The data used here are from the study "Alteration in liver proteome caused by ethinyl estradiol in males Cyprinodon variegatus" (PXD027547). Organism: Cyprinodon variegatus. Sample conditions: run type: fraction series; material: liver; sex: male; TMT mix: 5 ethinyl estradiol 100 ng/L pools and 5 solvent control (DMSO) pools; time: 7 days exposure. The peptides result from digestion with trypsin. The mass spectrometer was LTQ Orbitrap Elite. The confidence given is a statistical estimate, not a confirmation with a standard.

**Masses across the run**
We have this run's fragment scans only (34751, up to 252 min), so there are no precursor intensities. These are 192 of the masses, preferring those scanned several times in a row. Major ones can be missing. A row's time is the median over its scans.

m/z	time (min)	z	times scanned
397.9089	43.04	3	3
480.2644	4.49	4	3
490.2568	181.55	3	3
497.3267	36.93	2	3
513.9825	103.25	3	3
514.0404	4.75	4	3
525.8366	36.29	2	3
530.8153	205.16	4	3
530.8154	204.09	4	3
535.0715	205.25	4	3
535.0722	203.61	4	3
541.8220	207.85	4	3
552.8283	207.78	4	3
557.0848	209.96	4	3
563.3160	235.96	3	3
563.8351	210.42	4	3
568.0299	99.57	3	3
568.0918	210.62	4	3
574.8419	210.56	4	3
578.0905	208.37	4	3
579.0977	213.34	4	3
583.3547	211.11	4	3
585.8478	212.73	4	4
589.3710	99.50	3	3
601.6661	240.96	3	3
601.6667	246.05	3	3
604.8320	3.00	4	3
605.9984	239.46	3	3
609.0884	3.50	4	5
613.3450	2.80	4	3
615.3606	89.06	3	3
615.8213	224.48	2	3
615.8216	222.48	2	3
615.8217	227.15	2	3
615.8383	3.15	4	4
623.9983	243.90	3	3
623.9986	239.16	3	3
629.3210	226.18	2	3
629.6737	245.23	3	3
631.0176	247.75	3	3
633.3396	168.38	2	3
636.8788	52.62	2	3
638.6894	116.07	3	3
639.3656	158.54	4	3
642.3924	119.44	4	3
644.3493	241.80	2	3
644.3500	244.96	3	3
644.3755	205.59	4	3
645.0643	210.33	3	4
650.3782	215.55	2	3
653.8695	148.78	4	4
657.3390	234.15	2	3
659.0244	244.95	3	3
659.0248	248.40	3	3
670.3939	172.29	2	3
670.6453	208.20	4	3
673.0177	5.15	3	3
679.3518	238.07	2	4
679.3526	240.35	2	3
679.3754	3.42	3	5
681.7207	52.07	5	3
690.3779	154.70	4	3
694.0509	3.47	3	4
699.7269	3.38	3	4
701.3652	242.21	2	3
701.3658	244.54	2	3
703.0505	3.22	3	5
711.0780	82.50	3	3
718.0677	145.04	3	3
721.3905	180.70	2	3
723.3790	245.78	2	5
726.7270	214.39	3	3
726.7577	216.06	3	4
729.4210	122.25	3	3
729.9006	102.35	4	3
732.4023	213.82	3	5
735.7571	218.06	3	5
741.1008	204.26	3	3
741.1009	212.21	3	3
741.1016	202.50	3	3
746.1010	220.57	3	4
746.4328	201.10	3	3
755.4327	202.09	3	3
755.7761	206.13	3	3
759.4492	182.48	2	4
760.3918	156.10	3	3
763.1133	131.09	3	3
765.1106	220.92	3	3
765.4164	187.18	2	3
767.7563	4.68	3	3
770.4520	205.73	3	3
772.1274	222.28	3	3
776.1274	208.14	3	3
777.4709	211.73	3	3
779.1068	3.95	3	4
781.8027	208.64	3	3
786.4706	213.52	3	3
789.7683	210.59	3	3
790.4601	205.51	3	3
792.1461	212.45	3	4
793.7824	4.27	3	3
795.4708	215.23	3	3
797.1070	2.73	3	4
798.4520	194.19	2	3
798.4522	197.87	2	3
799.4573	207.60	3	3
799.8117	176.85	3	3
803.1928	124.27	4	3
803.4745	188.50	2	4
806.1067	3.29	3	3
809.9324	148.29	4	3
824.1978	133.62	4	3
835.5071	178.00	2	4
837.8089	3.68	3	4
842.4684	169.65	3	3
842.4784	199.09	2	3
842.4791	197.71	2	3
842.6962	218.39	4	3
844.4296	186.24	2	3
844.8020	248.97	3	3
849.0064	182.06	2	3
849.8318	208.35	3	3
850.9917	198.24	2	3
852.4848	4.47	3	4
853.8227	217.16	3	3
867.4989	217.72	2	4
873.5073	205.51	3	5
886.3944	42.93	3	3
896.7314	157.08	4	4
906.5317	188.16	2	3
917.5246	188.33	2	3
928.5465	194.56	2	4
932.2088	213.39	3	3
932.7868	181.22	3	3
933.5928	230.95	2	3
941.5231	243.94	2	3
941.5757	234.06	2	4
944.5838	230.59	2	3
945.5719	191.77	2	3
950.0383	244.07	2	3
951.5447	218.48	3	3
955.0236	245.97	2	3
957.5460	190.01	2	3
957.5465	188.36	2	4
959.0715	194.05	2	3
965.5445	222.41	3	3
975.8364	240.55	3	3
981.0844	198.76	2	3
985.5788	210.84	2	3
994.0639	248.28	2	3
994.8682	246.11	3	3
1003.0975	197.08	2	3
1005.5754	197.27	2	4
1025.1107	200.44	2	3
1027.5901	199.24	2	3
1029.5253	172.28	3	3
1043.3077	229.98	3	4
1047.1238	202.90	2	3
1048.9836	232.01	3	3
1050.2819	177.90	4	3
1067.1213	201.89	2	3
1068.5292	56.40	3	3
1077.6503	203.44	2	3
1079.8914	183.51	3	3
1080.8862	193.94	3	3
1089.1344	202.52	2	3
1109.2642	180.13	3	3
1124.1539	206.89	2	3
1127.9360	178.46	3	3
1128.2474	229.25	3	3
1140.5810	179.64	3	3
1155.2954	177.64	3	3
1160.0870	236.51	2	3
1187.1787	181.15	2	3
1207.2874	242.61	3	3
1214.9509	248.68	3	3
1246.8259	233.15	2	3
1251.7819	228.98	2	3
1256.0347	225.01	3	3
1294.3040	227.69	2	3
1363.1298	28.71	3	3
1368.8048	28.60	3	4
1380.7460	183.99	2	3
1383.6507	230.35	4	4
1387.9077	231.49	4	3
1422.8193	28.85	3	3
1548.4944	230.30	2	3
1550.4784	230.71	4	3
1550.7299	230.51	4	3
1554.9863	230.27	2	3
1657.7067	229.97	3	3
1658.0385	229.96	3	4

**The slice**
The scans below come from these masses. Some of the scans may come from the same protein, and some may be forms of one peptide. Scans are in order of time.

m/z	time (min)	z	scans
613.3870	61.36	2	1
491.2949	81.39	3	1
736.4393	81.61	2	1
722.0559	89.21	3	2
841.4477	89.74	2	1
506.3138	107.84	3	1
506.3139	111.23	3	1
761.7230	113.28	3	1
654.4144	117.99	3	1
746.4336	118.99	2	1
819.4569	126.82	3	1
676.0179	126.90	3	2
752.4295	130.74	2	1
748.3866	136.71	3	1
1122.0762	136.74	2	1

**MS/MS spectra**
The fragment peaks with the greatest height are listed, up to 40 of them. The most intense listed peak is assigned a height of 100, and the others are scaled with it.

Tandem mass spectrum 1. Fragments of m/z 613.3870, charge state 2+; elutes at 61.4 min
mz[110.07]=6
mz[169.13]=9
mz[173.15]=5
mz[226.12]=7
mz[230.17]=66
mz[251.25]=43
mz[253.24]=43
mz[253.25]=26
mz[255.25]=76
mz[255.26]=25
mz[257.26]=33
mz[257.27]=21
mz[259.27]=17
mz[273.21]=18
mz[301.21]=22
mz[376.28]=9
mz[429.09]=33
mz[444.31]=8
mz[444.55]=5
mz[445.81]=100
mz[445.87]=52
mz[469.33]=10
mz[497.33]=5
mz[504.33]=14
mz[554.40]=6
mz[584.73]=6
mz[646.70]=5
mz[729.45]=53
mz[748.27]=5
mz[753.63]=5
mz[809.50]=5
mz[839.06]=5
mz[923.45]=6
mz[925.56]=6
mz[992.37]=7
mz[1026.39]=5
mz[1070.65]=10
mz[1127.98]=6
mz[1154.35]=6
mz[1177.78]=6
Shortlist:
- (tmt)-APVPQQK(tmt) | 95%
Protein: Zona occludens protein 1 (A0A3Q2EA96)
Peak identities: 230.17 (tag ion); 729.45 (y4+); 301.21 (b1+); 273.21 (a1+); 504.33 (y2+); 469.33 (a3+); 376.28 (y1+); 925.56 (y6+); 497.33 (b3+)

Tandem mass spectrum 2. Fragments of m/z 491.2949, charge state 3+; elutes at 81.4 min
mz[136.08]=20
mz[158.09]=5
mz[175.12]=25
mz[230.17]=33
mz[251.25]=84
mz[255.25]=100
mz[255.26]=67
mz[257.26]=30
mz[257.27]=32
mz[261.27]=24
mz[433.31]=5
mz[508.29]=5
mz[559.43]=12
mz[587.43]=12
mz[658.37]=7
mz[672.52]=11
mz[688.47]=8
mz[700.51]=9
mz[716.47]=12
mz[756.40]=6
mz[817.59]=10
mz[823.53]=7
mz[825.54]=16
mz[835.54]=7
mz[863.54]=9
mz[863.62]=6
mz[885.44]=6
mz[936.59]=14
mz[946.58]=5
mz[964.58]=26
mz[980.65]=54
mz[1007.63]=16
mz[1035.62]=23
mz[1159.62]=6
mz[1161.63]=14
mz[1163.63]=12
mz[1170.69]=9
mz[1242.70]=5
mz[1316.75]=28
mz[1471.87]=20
Shortlist:
- (tmt)-K(tmt)EFTAYVR | 99%
Protein: Heme binding protein 2 (A0A3Q2G4X8)
Peak identities: 230.17 (tag ion); 964.58 (b4+); 175.12 (y1+); 1035.62 (b5+); 136.08 (Y immonium); 1471.87 (precursor+); 1007.63 (a5+); 936.59 (a4+); 559.43 (a1+); 587.43 (b1+); 716.47 (b2+); 863.54 (b3+); 688.47 (a2+); 835.54 (a3+); 756.40 (y6+); 885.44 (y7+); 508.29 (y4+); 946.58 (b4-H2O+); 158.09 (y1-NH3+)

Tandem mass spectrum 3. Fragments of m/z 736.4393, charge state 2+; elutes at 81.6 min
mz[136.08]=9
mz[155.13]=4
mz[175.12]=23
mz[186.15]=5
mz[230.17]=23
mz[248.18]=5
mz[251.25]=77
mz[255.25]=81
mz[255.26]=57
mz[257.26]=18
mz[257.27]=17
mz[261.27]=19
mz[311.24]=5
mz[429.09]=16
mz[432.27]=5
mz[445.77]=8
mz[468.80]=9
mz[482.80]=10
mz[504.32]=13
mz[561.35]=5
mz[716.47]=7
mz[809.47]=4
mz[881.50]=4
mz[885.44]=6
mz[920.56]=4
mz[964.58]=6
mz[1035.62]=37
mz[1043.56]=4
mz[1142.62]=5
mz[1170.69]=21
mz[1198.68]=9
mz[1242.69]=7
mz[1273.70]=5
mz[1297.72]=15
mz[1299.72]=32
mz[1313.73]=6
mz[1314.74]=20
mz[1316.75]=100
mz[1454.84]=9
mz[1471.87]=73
The same neutral mass as scan 2, in a different charge state and at about the same time. The peaks in common include scan 2's b2+, b4+, b5+, y1+ and y7+.
Shortlist:
- (tmt)-K(tmt)EFTAYVR | 90%
Protein: Heme binding protein 2 (A0A3Q2G4X8)
Peak identities: 1471.87 (precursor+); 1035.62 (b5+); 230.17 (tag ion); 175.12 (y1+); 1170.69 (a6+); 482.80 (b4++); 136.08 (Y immonium); 1198.68 (b6+); 716.47 (b2+); 964.58 (b4+); 885.44 (y7+)

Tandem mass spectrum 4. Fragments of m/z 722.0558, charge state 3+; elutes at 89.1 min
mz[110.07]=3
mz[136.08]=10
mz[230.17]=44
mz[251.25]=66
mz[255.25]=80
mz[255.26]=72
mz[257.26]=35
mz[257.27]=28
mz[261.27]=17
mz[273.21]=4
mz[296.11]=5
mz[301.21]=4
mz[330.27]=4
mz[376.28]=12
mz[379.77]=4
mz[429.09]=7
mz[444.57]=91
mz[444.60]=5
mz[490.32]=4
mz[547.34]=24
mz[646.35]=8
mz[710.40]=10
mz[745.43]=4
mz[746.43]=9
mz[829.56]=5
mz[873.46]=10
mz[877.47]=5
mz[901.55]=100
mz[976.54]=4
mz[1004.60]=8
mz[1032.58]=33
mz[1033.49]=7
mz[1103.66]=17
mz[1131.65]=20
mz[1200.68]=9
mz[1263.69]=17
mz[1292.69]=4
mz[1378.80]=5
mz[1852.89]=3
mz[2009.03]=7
Shortlist:
- (tmt)-AK(tmt)QDMVC(cam)YYGNK(tmt) | 99%
Protein: Transport and golgi organization 2 homolog (Drosophila) (A0A3Q2CNM8)
Peak identities: 901.55 (b4+); 230.17 (tag ion); 1032.58 (b5+); 547.34 (y3+); 1131.65 (b6+); 1103.66 (a6+); 376.28 (y1+); 710.40 (y4+); 873.46 (y5+); 136.08 (Y immonium); 646.35 (b7++); 1004.60 (a5+); 1033.49 (y6+); 301.21 (b1+); 490.32 (y2+); 273.21 (a1+)

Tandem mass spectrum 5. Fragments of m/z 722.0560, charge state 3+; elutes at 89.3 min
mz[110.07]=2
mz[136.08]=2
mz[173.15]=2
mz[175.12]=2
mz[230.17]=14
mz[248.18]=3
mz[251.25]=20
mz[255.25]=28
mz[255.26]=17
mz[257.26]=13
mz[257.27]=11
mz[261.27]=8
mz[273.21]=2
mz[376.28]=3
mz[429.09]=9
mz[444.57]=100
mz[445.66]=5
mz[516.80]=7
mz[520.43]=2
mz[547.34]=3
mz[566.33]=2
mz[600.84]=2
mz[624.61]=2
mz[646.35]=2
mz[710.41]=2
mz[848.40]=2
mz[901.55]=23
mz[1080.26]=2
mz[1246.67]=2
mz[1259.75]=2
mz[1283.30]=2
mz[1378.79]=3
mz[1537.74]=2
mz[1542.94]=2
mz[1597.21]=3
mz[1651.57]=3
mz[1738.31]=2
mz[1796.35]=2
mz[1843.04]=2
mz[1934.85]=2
The same precursor as scan 4 and at about the same time. Recurring here: scan 4's b4+, b7++, y1+, y3+ and y4+.
Shortlist:
- (tmt)-AK(tmt)QDMVC(cam)YYGNK(tmt) | 90%
Protein: Transport and golgi organization 2 homolog (Drosophila) (A0A3Q2CNM8)
Peak identities: 901.55 (b4+); 230.17 (tag ion); 516.80 (b5++); 547.34 (y3+); 376.28 (y1+); 710.41 (y4+); 136.08 (Y immonium); 646.35 (b7++); 273.21 (a1+); 566.33 (b6++)

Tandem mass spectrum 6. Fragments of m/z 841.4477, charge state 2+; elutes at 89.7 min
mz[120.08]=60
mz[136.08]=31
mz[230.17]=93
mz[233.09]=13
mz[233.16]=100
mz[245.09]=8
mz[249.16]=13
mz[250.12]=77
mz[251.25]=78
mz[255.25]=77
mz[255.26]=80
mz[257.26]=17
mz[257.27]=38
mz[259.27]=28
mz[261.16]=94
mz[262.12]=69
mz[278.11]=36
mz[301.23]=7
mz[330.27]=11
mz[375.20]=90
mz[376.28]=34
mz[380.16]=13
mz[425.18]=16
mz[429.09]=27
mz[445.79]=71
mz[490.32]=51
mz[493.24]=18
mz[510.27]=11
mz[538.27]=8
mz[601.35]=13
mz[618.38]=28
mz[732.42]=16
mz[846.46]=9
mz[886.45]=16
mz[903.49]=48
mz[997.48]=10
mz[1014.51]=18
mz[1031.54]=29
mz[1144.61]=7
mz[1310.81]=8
Shortlist:
- LFNYIQGNNQNK(tmt) | 99%
Protein: Heme binding protein 2 (A0A3Q2G4X8)
Peak identities: 233.16 (a2+); 261.16 (b2+); 230.17 (tag ion); 375.20 (b3+); 250.12 (int. NY-CO); 262.12 (int. FN); 120.08 (F immonium); 490.32 (y2+); 903.49 (y6+); 278.11 (int. NY); 376.28 (y1+); 136.08 (Y immonium); 1031.54 (y7+); 618.38 (y3+); 1014.51 (y7-NH3+); 425.18 (int. FNY); 886.45 (y6-NH3+); 732.42 (y4+); 601.35 (y3-NH3+); 510.27 (a4+); 846.46 (y5+); 538.27 (b4+)

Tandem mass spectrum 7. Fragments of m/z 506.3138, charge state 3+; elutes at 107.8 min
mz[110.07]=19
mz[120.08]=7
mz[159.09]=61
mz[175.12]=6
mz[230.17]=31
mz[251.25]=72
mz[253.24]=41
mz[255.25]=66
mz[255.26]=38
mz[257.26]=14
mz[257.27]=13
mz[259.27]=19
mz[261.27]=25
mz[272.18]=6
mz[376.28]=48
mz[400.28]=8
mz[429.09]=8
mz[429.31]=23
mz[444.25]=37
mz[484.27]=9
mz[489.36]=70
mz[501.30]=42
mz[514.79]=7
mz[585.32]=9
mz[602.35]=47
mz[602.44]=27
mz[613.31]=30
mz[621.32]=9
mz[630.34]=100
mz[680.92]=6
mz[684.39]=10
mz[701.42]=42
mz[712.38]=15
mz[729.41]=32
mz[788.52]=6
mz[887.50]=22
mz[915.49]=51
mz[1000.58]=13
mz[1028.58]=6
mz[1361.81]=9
Shortlist:
- (tmt)-RN(deam)EVWILK(tmt) | 99%
Protein: Heme binding protein 2 (A0A3Q2G4X8)
Peak identities: 630.34 (b3+); 489.36 (y2+); 159.09 (W immonium); 915.49 (b5+); 376.28 (y1+); 602.35 (a3+); 701.42 (a4+); 501.30 (b2+); 729.41 (b4+); 230.17 (tag ion); 613.31 (b3-NH3+); 602.44 (y3+); 887.50 (a5+); 712.38 (b4-NH3+); 1000.58 (a6+); 484.27 (b2-NH3+); 514.79 (b6++); 788.52 (y4+); 1028.58 (b6+)

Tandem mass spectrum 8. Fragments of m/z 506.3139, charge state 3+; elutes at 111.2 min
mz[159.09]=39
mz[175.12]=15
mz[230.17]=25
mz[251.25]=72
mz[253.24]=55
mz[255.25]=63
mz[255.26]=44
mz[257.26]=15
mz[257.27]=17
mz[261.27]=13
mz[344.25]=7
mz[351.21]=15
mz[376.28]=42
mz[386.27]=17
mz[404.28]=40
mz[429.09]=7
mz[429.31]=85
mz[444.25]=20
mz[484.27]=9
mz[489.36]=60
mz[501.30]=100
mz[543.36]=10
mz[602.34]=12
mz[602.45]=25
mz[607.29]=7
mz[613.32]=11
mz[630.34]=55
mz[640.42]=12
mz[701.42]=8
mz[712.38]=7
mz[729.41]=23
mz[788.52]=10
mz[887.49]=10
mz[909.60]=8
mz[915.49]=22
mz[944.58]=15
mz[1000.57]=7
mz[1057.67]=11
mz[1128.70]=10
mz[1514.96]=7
The same precursor as scan 7, but 3 min later. Shared peaks include scan 7's b2+, b3+, b4+, b5+, y1+, y2+, y3+ and y4+.
Shortlist:
- (tmt)-RN(deam)EVWILK(tmt) | 99%
Protein: Heme binding protein 2 (A0A3Q2G4X8)
Peak identities: 501.30 (b2+); 489.36 (y2+); 630.34 (b3+); 376.28 (y1+); 159.09 (W immonium); 230.17 (tag ion); 602.45 (y3+); 729.41 (b4+); 915.49 (b5+); 386.27 (b1+); 602.34 (a3+); 613.32 (b3-NH3+); 887.49 (a5+); 788.52 (y4+); 484.27 (b2-NH3+); 701.42 (a4+); 712.38 (b4-NH3+)

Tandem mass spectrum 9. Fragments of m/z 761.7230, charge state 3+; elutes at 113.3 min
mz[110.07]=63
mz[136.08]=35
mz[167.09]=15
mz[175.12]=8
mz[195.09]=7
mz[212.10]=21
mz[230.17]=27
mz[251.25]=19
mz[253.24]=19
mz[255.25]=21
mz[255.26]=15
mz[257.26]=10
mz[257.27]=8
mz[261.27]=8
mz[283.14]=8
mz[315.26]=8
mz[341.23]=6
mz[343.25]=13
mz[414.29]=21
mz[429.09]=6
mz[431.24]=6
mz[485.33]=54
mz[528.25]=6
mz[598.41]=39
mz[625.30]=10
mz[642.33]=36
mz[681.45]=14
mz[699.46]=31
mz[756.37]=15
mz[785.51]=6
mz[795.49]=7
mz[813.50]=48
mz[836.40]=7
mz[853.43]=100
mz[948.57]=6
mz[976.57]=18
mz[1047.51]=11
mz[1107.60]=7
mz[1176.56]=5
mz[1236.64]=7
Shortlist:
- (tmt)-LAAITNYMEGHPNPNAQGR | 99%
Protein: Transport and golgi organization 2 homolog (Drosophila) (A0A3Q2CNM8)
Peak identities: 853.43 (y8+); 110.07 (H immonium); 485.33 (b3+); 813.50 (b6+); 598.41 (b4+); 642.33 (y6+); 136.08 (Y immonium); 699.46 (b5+); 230.17 (tag ion); 212.10 (int. PN); 414.29 (b2+); 976.57 (b7+); 756.37 (y7+); 167.09 (int. GH-CO); 681.45 (b5-H2O+); 343.25 (b1+); 1047.51 (y10+); 625.30 (y6-NH3+); 315.26 (a1+); 283.14 (int. PNA); 175.12 (y1+); 195.09 (int. GH); 795.49 (b6-H2O+); 1107.60 (b8+); 836.40 (y8-NH3+); 1236.64 (b9+); 785.51 (a6+); 948.57 (a7+); 431.24 (y4+); 528.25 (y5-NH3+); 1176.56 (y11+)

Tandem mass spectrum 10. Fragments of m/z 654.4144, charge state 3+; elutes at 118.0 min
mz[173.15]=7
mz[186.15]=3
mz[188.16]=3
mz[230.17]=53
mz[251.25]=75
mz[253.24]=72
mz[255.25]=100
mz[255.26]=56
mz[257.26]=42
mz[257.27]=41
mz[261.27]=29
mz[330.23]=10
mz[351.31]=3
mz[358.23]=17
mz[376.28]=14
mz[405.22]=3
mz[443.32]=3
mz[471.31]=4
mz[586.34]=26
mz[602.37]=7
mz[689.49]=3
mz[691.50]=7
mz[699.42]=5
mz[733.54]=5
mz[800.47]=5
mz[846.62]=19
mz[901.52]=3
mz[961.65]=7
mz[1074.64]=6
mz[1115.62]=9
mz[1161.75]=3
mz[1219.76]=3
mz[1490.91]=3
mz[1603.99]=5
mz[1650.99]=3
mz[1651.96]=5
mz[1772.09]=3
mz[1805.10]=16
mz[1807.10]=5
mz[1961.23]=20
Shortlist:
- (tmt)-QLDLTTVDLK(tmt)K(tmt) | 99%
Protein: Mesencephalic astrocyte-derived neurotrophic factor (A0A3Q2EF80)
Peak identities: 230.17 (tag ion); 586.34 (b3+); 1961.23 (precursor+); 846.62 (y3+); 358.23 (b1+); 376.28 (y1+); 330.23 (a1+); 1115.62 (b8+); 961.65 (y4+); 800.47 (b5+); 1603.99 (y10+); 733.54 (y2+); 699.42 (b4+); 471.31 (b2+); 1161.75 (y6+); 1490.91 (y9+); 901.52 (b6+); 443.32 (a2+)

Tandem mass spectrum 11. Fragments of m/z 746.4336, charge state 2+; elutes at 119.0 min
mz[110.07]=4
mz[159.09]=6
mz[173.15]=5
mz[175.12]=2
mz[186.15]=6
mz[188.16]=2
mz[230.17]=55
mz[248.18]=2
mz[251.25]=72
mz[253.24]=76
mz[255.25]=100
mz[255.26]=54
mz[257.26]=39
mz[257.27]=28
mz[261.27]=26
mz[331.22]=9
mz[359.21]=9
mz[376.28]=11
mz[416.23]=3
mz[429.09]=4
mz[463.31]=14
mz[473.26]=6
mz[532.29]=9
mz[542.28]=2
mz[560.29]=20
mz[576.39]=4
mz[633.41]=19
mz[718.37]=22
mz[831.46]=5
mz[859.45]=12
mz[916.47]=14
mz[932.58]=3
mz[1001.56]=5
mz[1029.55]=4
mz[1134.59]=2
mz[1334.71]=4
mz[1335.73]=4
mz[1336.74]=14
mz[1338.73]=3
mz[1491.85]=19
Shortlist:
- (tmt)-EGGSWLGISK(tmt) | 99%
Protein: Transport and golgi organization 2 homolog (Drosophila) (A0A3Q2CNM8)
Peak identities: 230.17 (tag ion); 560.29 (b4+); 1491.85 (precursor+); 633.41 (y4+); 916.47 (b7+); 463.31 (y2+); 859.45 (b6+); 376.28 (y1+); 532.29 (a4+); 359.21 (b1+); 331.22 (a1+); 473.26 (b3+); 159.09 (W immonium); 1001.56 (a8+); 831.46 (a6+); 576.39 (y3+); 1029.55 (b8+); 932.58 (y6+); 416.23 (b2+); 542.28 (b4-H2O+)

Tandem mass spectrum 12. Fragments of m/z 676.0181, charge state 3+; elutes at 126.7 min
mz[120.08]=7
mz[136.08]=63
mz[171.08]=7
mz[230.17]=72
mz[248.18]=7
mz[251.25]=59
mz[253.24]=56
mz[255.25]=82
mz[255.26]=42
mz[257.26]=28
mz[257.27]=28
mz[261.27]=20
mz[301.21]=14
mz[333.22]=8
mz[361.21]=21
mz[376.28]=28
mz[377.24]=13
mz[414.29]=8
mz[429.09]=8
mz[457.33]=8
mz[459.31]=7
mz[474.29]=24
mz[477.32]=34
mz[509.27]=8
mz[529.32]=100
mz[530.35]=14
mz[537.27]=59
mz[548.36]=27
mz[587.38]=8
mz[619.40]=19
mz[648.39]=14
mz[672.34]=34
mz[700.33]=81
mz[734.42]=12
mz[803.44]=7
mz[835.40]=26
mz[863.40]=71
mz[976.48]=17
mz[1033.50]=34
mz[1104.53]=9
Shortlist:
- (tmt)-FC(cam)YYIGATSDAATK(tmt) | 99%
Protein: Mesencephalic astrocyte-derived neurotrophic factor (A0A3Q2EF80)
Peak identities: 700.33 (b3+); 230.17 (tag ion); 863.40 (b4+); 136.08 (Y immonium); 537.27 (b2+); 1033.50 (b6+); 672.34 (a3+); 477.32 (y2+); 376.28 (y1+); 548.36 (y3+); 835.40 (a4+); 619.40 (y4+); 976.48 (b5+); 530.35 (y3-H2O+); 377.24 (b1+); 734.42 (y5+); 509.27 (a2+); 803.44 (y6-H2O+); 120.08 (F immonium); 459.31 (y2-H2O+)

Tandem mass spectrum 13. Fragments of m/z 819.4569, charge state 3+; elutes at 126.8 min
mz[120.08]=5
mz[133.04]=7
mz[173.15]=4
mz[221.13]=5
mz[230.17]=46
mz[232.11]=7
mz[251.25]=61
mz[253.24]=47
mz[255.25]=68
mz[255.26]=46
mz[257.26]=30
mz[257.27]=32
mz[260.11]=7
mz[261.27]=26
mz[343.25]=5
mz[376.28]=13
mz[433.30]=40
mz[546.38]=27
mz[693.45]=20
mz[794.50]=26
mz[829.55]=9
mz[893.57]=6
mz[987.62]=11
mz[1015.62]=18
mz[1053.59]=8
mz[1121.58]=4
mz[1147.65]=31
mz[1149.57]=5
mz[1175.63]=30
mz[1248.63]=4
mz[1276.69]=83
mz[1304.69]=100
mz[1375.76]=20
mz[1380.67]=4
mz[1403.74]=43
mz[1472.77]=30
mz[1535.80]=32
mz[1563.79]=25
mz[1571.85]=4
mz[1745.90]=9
Shortlist:
- (tmt)-LK(tmt)EGEC(cam)EVC(cam)VTFLGK(tmt) | 99%
Protein: Mesencephalic astrocyte-derived neurotrophic factor (A0A3Q2EF80)
Peak identities: 1304.69 (b7+); 1276.69 (a7+); 230.17 (tag ion); 433.30 (y2+); 1535.80 (a9+); 546.38 (y3+); 794.50 (y5+); 1563.79 (b9+); 693.45 (y4+); 1015.62 (b5+); 376.28 (y1+); 987.62 (a5+); 1745.90 (b11-H2O+); 829.55 (b3+); 1053.59 (y7+); 133.04 (C(cam) immonium); 893.57 (y6+); 120.08 (F immonium); 343.25 (b1+)

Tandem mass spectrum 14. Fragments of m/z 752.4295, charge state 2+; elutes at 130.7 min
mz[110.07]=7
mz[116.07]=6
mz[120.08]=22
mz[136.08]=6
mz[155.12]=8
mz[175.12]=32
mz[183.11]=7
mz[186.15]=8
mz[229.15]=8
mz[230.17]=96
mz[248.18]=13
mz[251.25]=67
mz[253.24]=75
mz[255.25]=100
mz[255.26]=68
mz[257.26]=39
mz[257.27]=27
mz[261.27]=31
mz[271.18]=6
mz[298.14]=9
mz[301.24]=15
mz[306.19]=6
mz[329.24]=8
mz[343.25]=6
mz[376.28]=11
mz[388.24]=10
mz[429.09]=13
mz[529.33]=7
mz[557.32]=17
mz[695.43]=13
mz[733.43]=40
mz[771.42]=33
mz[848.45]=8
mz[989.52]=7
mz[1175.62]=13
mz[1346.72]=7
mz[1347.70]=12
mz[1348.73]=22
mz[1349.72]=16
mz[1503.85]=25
Shortlist:
- (tmt)-VNNVDFANIIR | 99%
Protein: Zona occludens protein 1 (A0A3Q2EA96)
Peak identities: 230.17 (tag ion); 733.43 (y6+); 771.42 (b5+); 175.12 (y1+); 1503.85 (precursor+); 120.08 (F immonium); 557.32 (b3+); 301.24 (a1+); 1175.62 (y10+); 329.24 (b1+); 848.45 (y7+); 529.33 (a3+); 989.52 (b7+); 271.18 (y2-NH3+)

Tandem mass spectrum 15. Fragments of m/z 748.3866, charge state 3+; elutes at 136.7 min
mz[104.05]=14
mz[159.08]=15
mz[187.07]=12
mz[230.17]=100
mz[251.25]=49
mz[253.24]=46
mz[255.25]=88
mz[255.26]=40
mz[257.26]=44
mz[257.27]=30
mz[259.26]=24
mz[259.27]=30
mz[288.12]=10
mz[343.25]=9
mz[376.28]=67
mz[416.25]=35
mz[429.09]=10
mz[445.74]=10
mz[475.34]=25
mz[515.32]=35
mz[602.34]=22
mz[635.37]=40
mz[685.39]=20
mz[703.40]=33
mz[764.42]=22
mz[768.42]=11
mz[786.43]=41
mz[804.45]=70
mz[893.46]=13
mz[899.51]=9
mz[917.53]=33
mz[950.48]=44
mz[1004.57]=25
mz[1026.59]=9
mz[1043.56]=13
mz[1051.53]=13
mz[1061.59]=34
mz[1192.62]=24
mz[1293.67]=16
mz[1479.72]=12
Shortlist:
- (tmt)-WVSTTLSGMTGEEC(cam)VK(tmt) | 99%
Protein: Heme binding protein 2 (A0A3Q2G4X8)
Peak identities: 230.17 (tag ion); 804.45 (b5+); 376.28 (y1+); 950.48 (y6+); 786.43 (b5-H2O+); 635.37 (y3+); 515.32 (b2+); 416.25 (b1+); 1061.59 (b8+); 703.40 (b4+); 917.53 (b6+); 1004.57 (b7+); 475.34 (y2+); 1192.62 (b9+); 602.34 (b3+); 764.42 (y4+); 685.39 (b4-H2O+); 1293.67 (b10+); 159.08 (int. TG); 104.05 (M immonium); 1043.56 (b8-H2O+); 1051.53 (y7+); 893.46 (y5+); 1479.72 (b12+); 187.07 (int. GE); 288.12 (int. TGE); 899.51 (b6-H2O+)

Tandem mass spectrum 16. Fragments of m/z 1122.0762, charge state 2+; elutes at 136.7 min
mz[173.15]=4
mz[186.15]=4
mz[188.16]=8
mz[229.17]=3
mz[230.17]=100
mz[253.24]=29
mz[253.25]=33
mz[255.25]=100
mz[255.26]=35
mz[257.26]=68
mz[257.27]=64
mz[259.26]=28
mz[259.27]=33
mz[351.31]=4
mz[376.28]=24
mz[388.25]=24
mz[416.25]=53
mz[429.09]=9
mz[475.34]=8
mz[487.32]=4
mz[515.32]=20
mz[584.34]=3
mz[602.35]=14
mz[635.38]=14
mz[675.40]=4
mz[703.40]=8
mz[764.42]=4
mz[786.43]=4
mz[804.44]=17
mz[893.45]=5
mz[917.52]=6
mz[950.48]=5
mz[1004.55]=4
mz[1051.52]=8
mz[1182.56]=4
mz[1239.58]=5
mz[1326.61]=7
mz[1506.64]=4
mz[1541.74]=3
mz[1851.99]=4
Same neutral mass as scan 15, at another charge and at about the same time. Recurring here: scan 15's b7+, y1+, y2+, y3+, y4+, y5+, y6+ and y7+.
Shortlist:
- (tmt)-WVSTTLSGMTGEEC(cam)VK(tmt) | 99%
Protein: Heme binding protein 2 (A0A3Q2G4X8)
Peak identities: 230.17 (tag ion); 416.25 (b1+); 388.25 (a1+); 376.28 (y1+); 515.32 (b2+); 804.44 (b5+); 635.38 (y3+); 602.35 (b3+); 703.40 (b4+); 1051.52 (y7+); 475.34 (y2+); 1326.61 (y10+); 917.52 (b6+); 950.48 (y6+); 893.45 (y5+); 1239.58 (y9+); 1004.55 (b7+); 487.32 (a2+); 675.40 (a4+); 786.43 (b5-H2O+); 764.42 (y4+); 1182.56 (y8+); 584.34 (b3-H2O+)

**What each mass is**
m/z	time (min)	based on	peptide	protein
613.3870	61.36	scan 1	(tmt)-APVPQQK(tmt)	Zona occludens protein 1 (A0A3Q2EA96)
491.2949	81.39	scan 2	(tmt)-K(tmt)EFTAYVR	Heme binding protein 2 (A0A3Q2G4X8)
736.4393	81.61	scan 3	(tmt)-K(tmt)EFTAYVR	Heme binding protein 2 (A0A3Q2G4X8)
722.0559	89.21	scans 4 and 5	(tmt)-AK(tmt)QDMVC(cam)YYGNK(tmt)	Transport and golgi organization 2 homolog (Drosophila) (A0A3Q2CNM8)
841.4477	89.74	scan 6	LFNYIQGNNQNK(tmt)	Heme binding protein 2 (A0A3Q2G4X8)
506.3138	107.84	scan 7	(tmt)-RN(deam)EVWILK(tmt)	Heme binding protein 2 (A0A3Q2G4X8)
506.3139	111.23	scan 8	(tmt)-RN(deam)EVWILK(tmt)	Heme binding protein 2 (A0A3Q2G4X8)
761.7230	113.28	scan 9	(tmt)-LAAITNYMEGHPNPNAQGR	Transport and golgi organization 2 homolog (Drosophila) (A0A3Q2CNM8)
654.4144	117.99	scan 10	(tmt)-QLDLTTVDLK(tmt)K(tmt)	Mesencephalic astrocyte-derived neurotrophic factor (A0A3Q2EF80)
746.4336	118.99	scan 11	(tmt)-EGGSWLGISK(tmt)	Transport and golgi organization 2 homolog (Drosophila) (A0A3Q2CNM8)
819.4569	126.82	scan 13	(tmt)-LK(tmt)EGEC(cam)EVC(cam)VTFLGK(tmt)	Mesencephalic astrocyte-derived neurotrophic factor (A0A3Q2EF80)
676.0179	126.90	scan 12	(tmt)-FC(cam)YYIGATSDAATK(tmt)	Mesencephalic astrocyte-derived neurotrophic factor (A0A3Q2EF80)
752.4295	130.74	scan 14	(tmt)-VNNVDFANIIR	Zona occludens protein 1 (A0A3Q2EA96)
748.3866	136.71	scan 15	(tmt)-WVSTTLSGMTGEEC(cam)VK(tmt)	Heme binding protein 2 (A0A3Q2G4X8)
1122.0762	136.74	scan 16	(tmt)-WVSTTLSGMTGEEC(cam)VK(tmt)	Heme binding protein 2 (A0A3Q2G4X8)

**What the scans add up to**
- Scans 1 and 14: 2 peptides of Zona occludens protein 1 (A0A3Q2EA96). These scans cover residues 556-566 and 1011-1017 of its 1760 residues.
- Scans 2, 3, 6, 7, 8, 15 and 16: 4 peptides of Heme binding protein 2 (A0A3Q2G4X8). These scans cover residues 39-54, 60-71, 124-131 and 180-187 of its 191 residues.
- Scans 4, 5, 9 and 11: 3 peptides of Transport and golgi organization 2 homolog (Drosophila) (A0A3Q2CNM8). These scans cover residues 57-66, 70-88 and 129-140 of its 275 residues.
- Scans 10, 12 and 13: 3 peptides of Mesencephalic astrocyte-derived neurotrophic factor (A0A3Q2EF80). These scans cover residues 23-37, 70-83 and 120-130 of its 178 residues.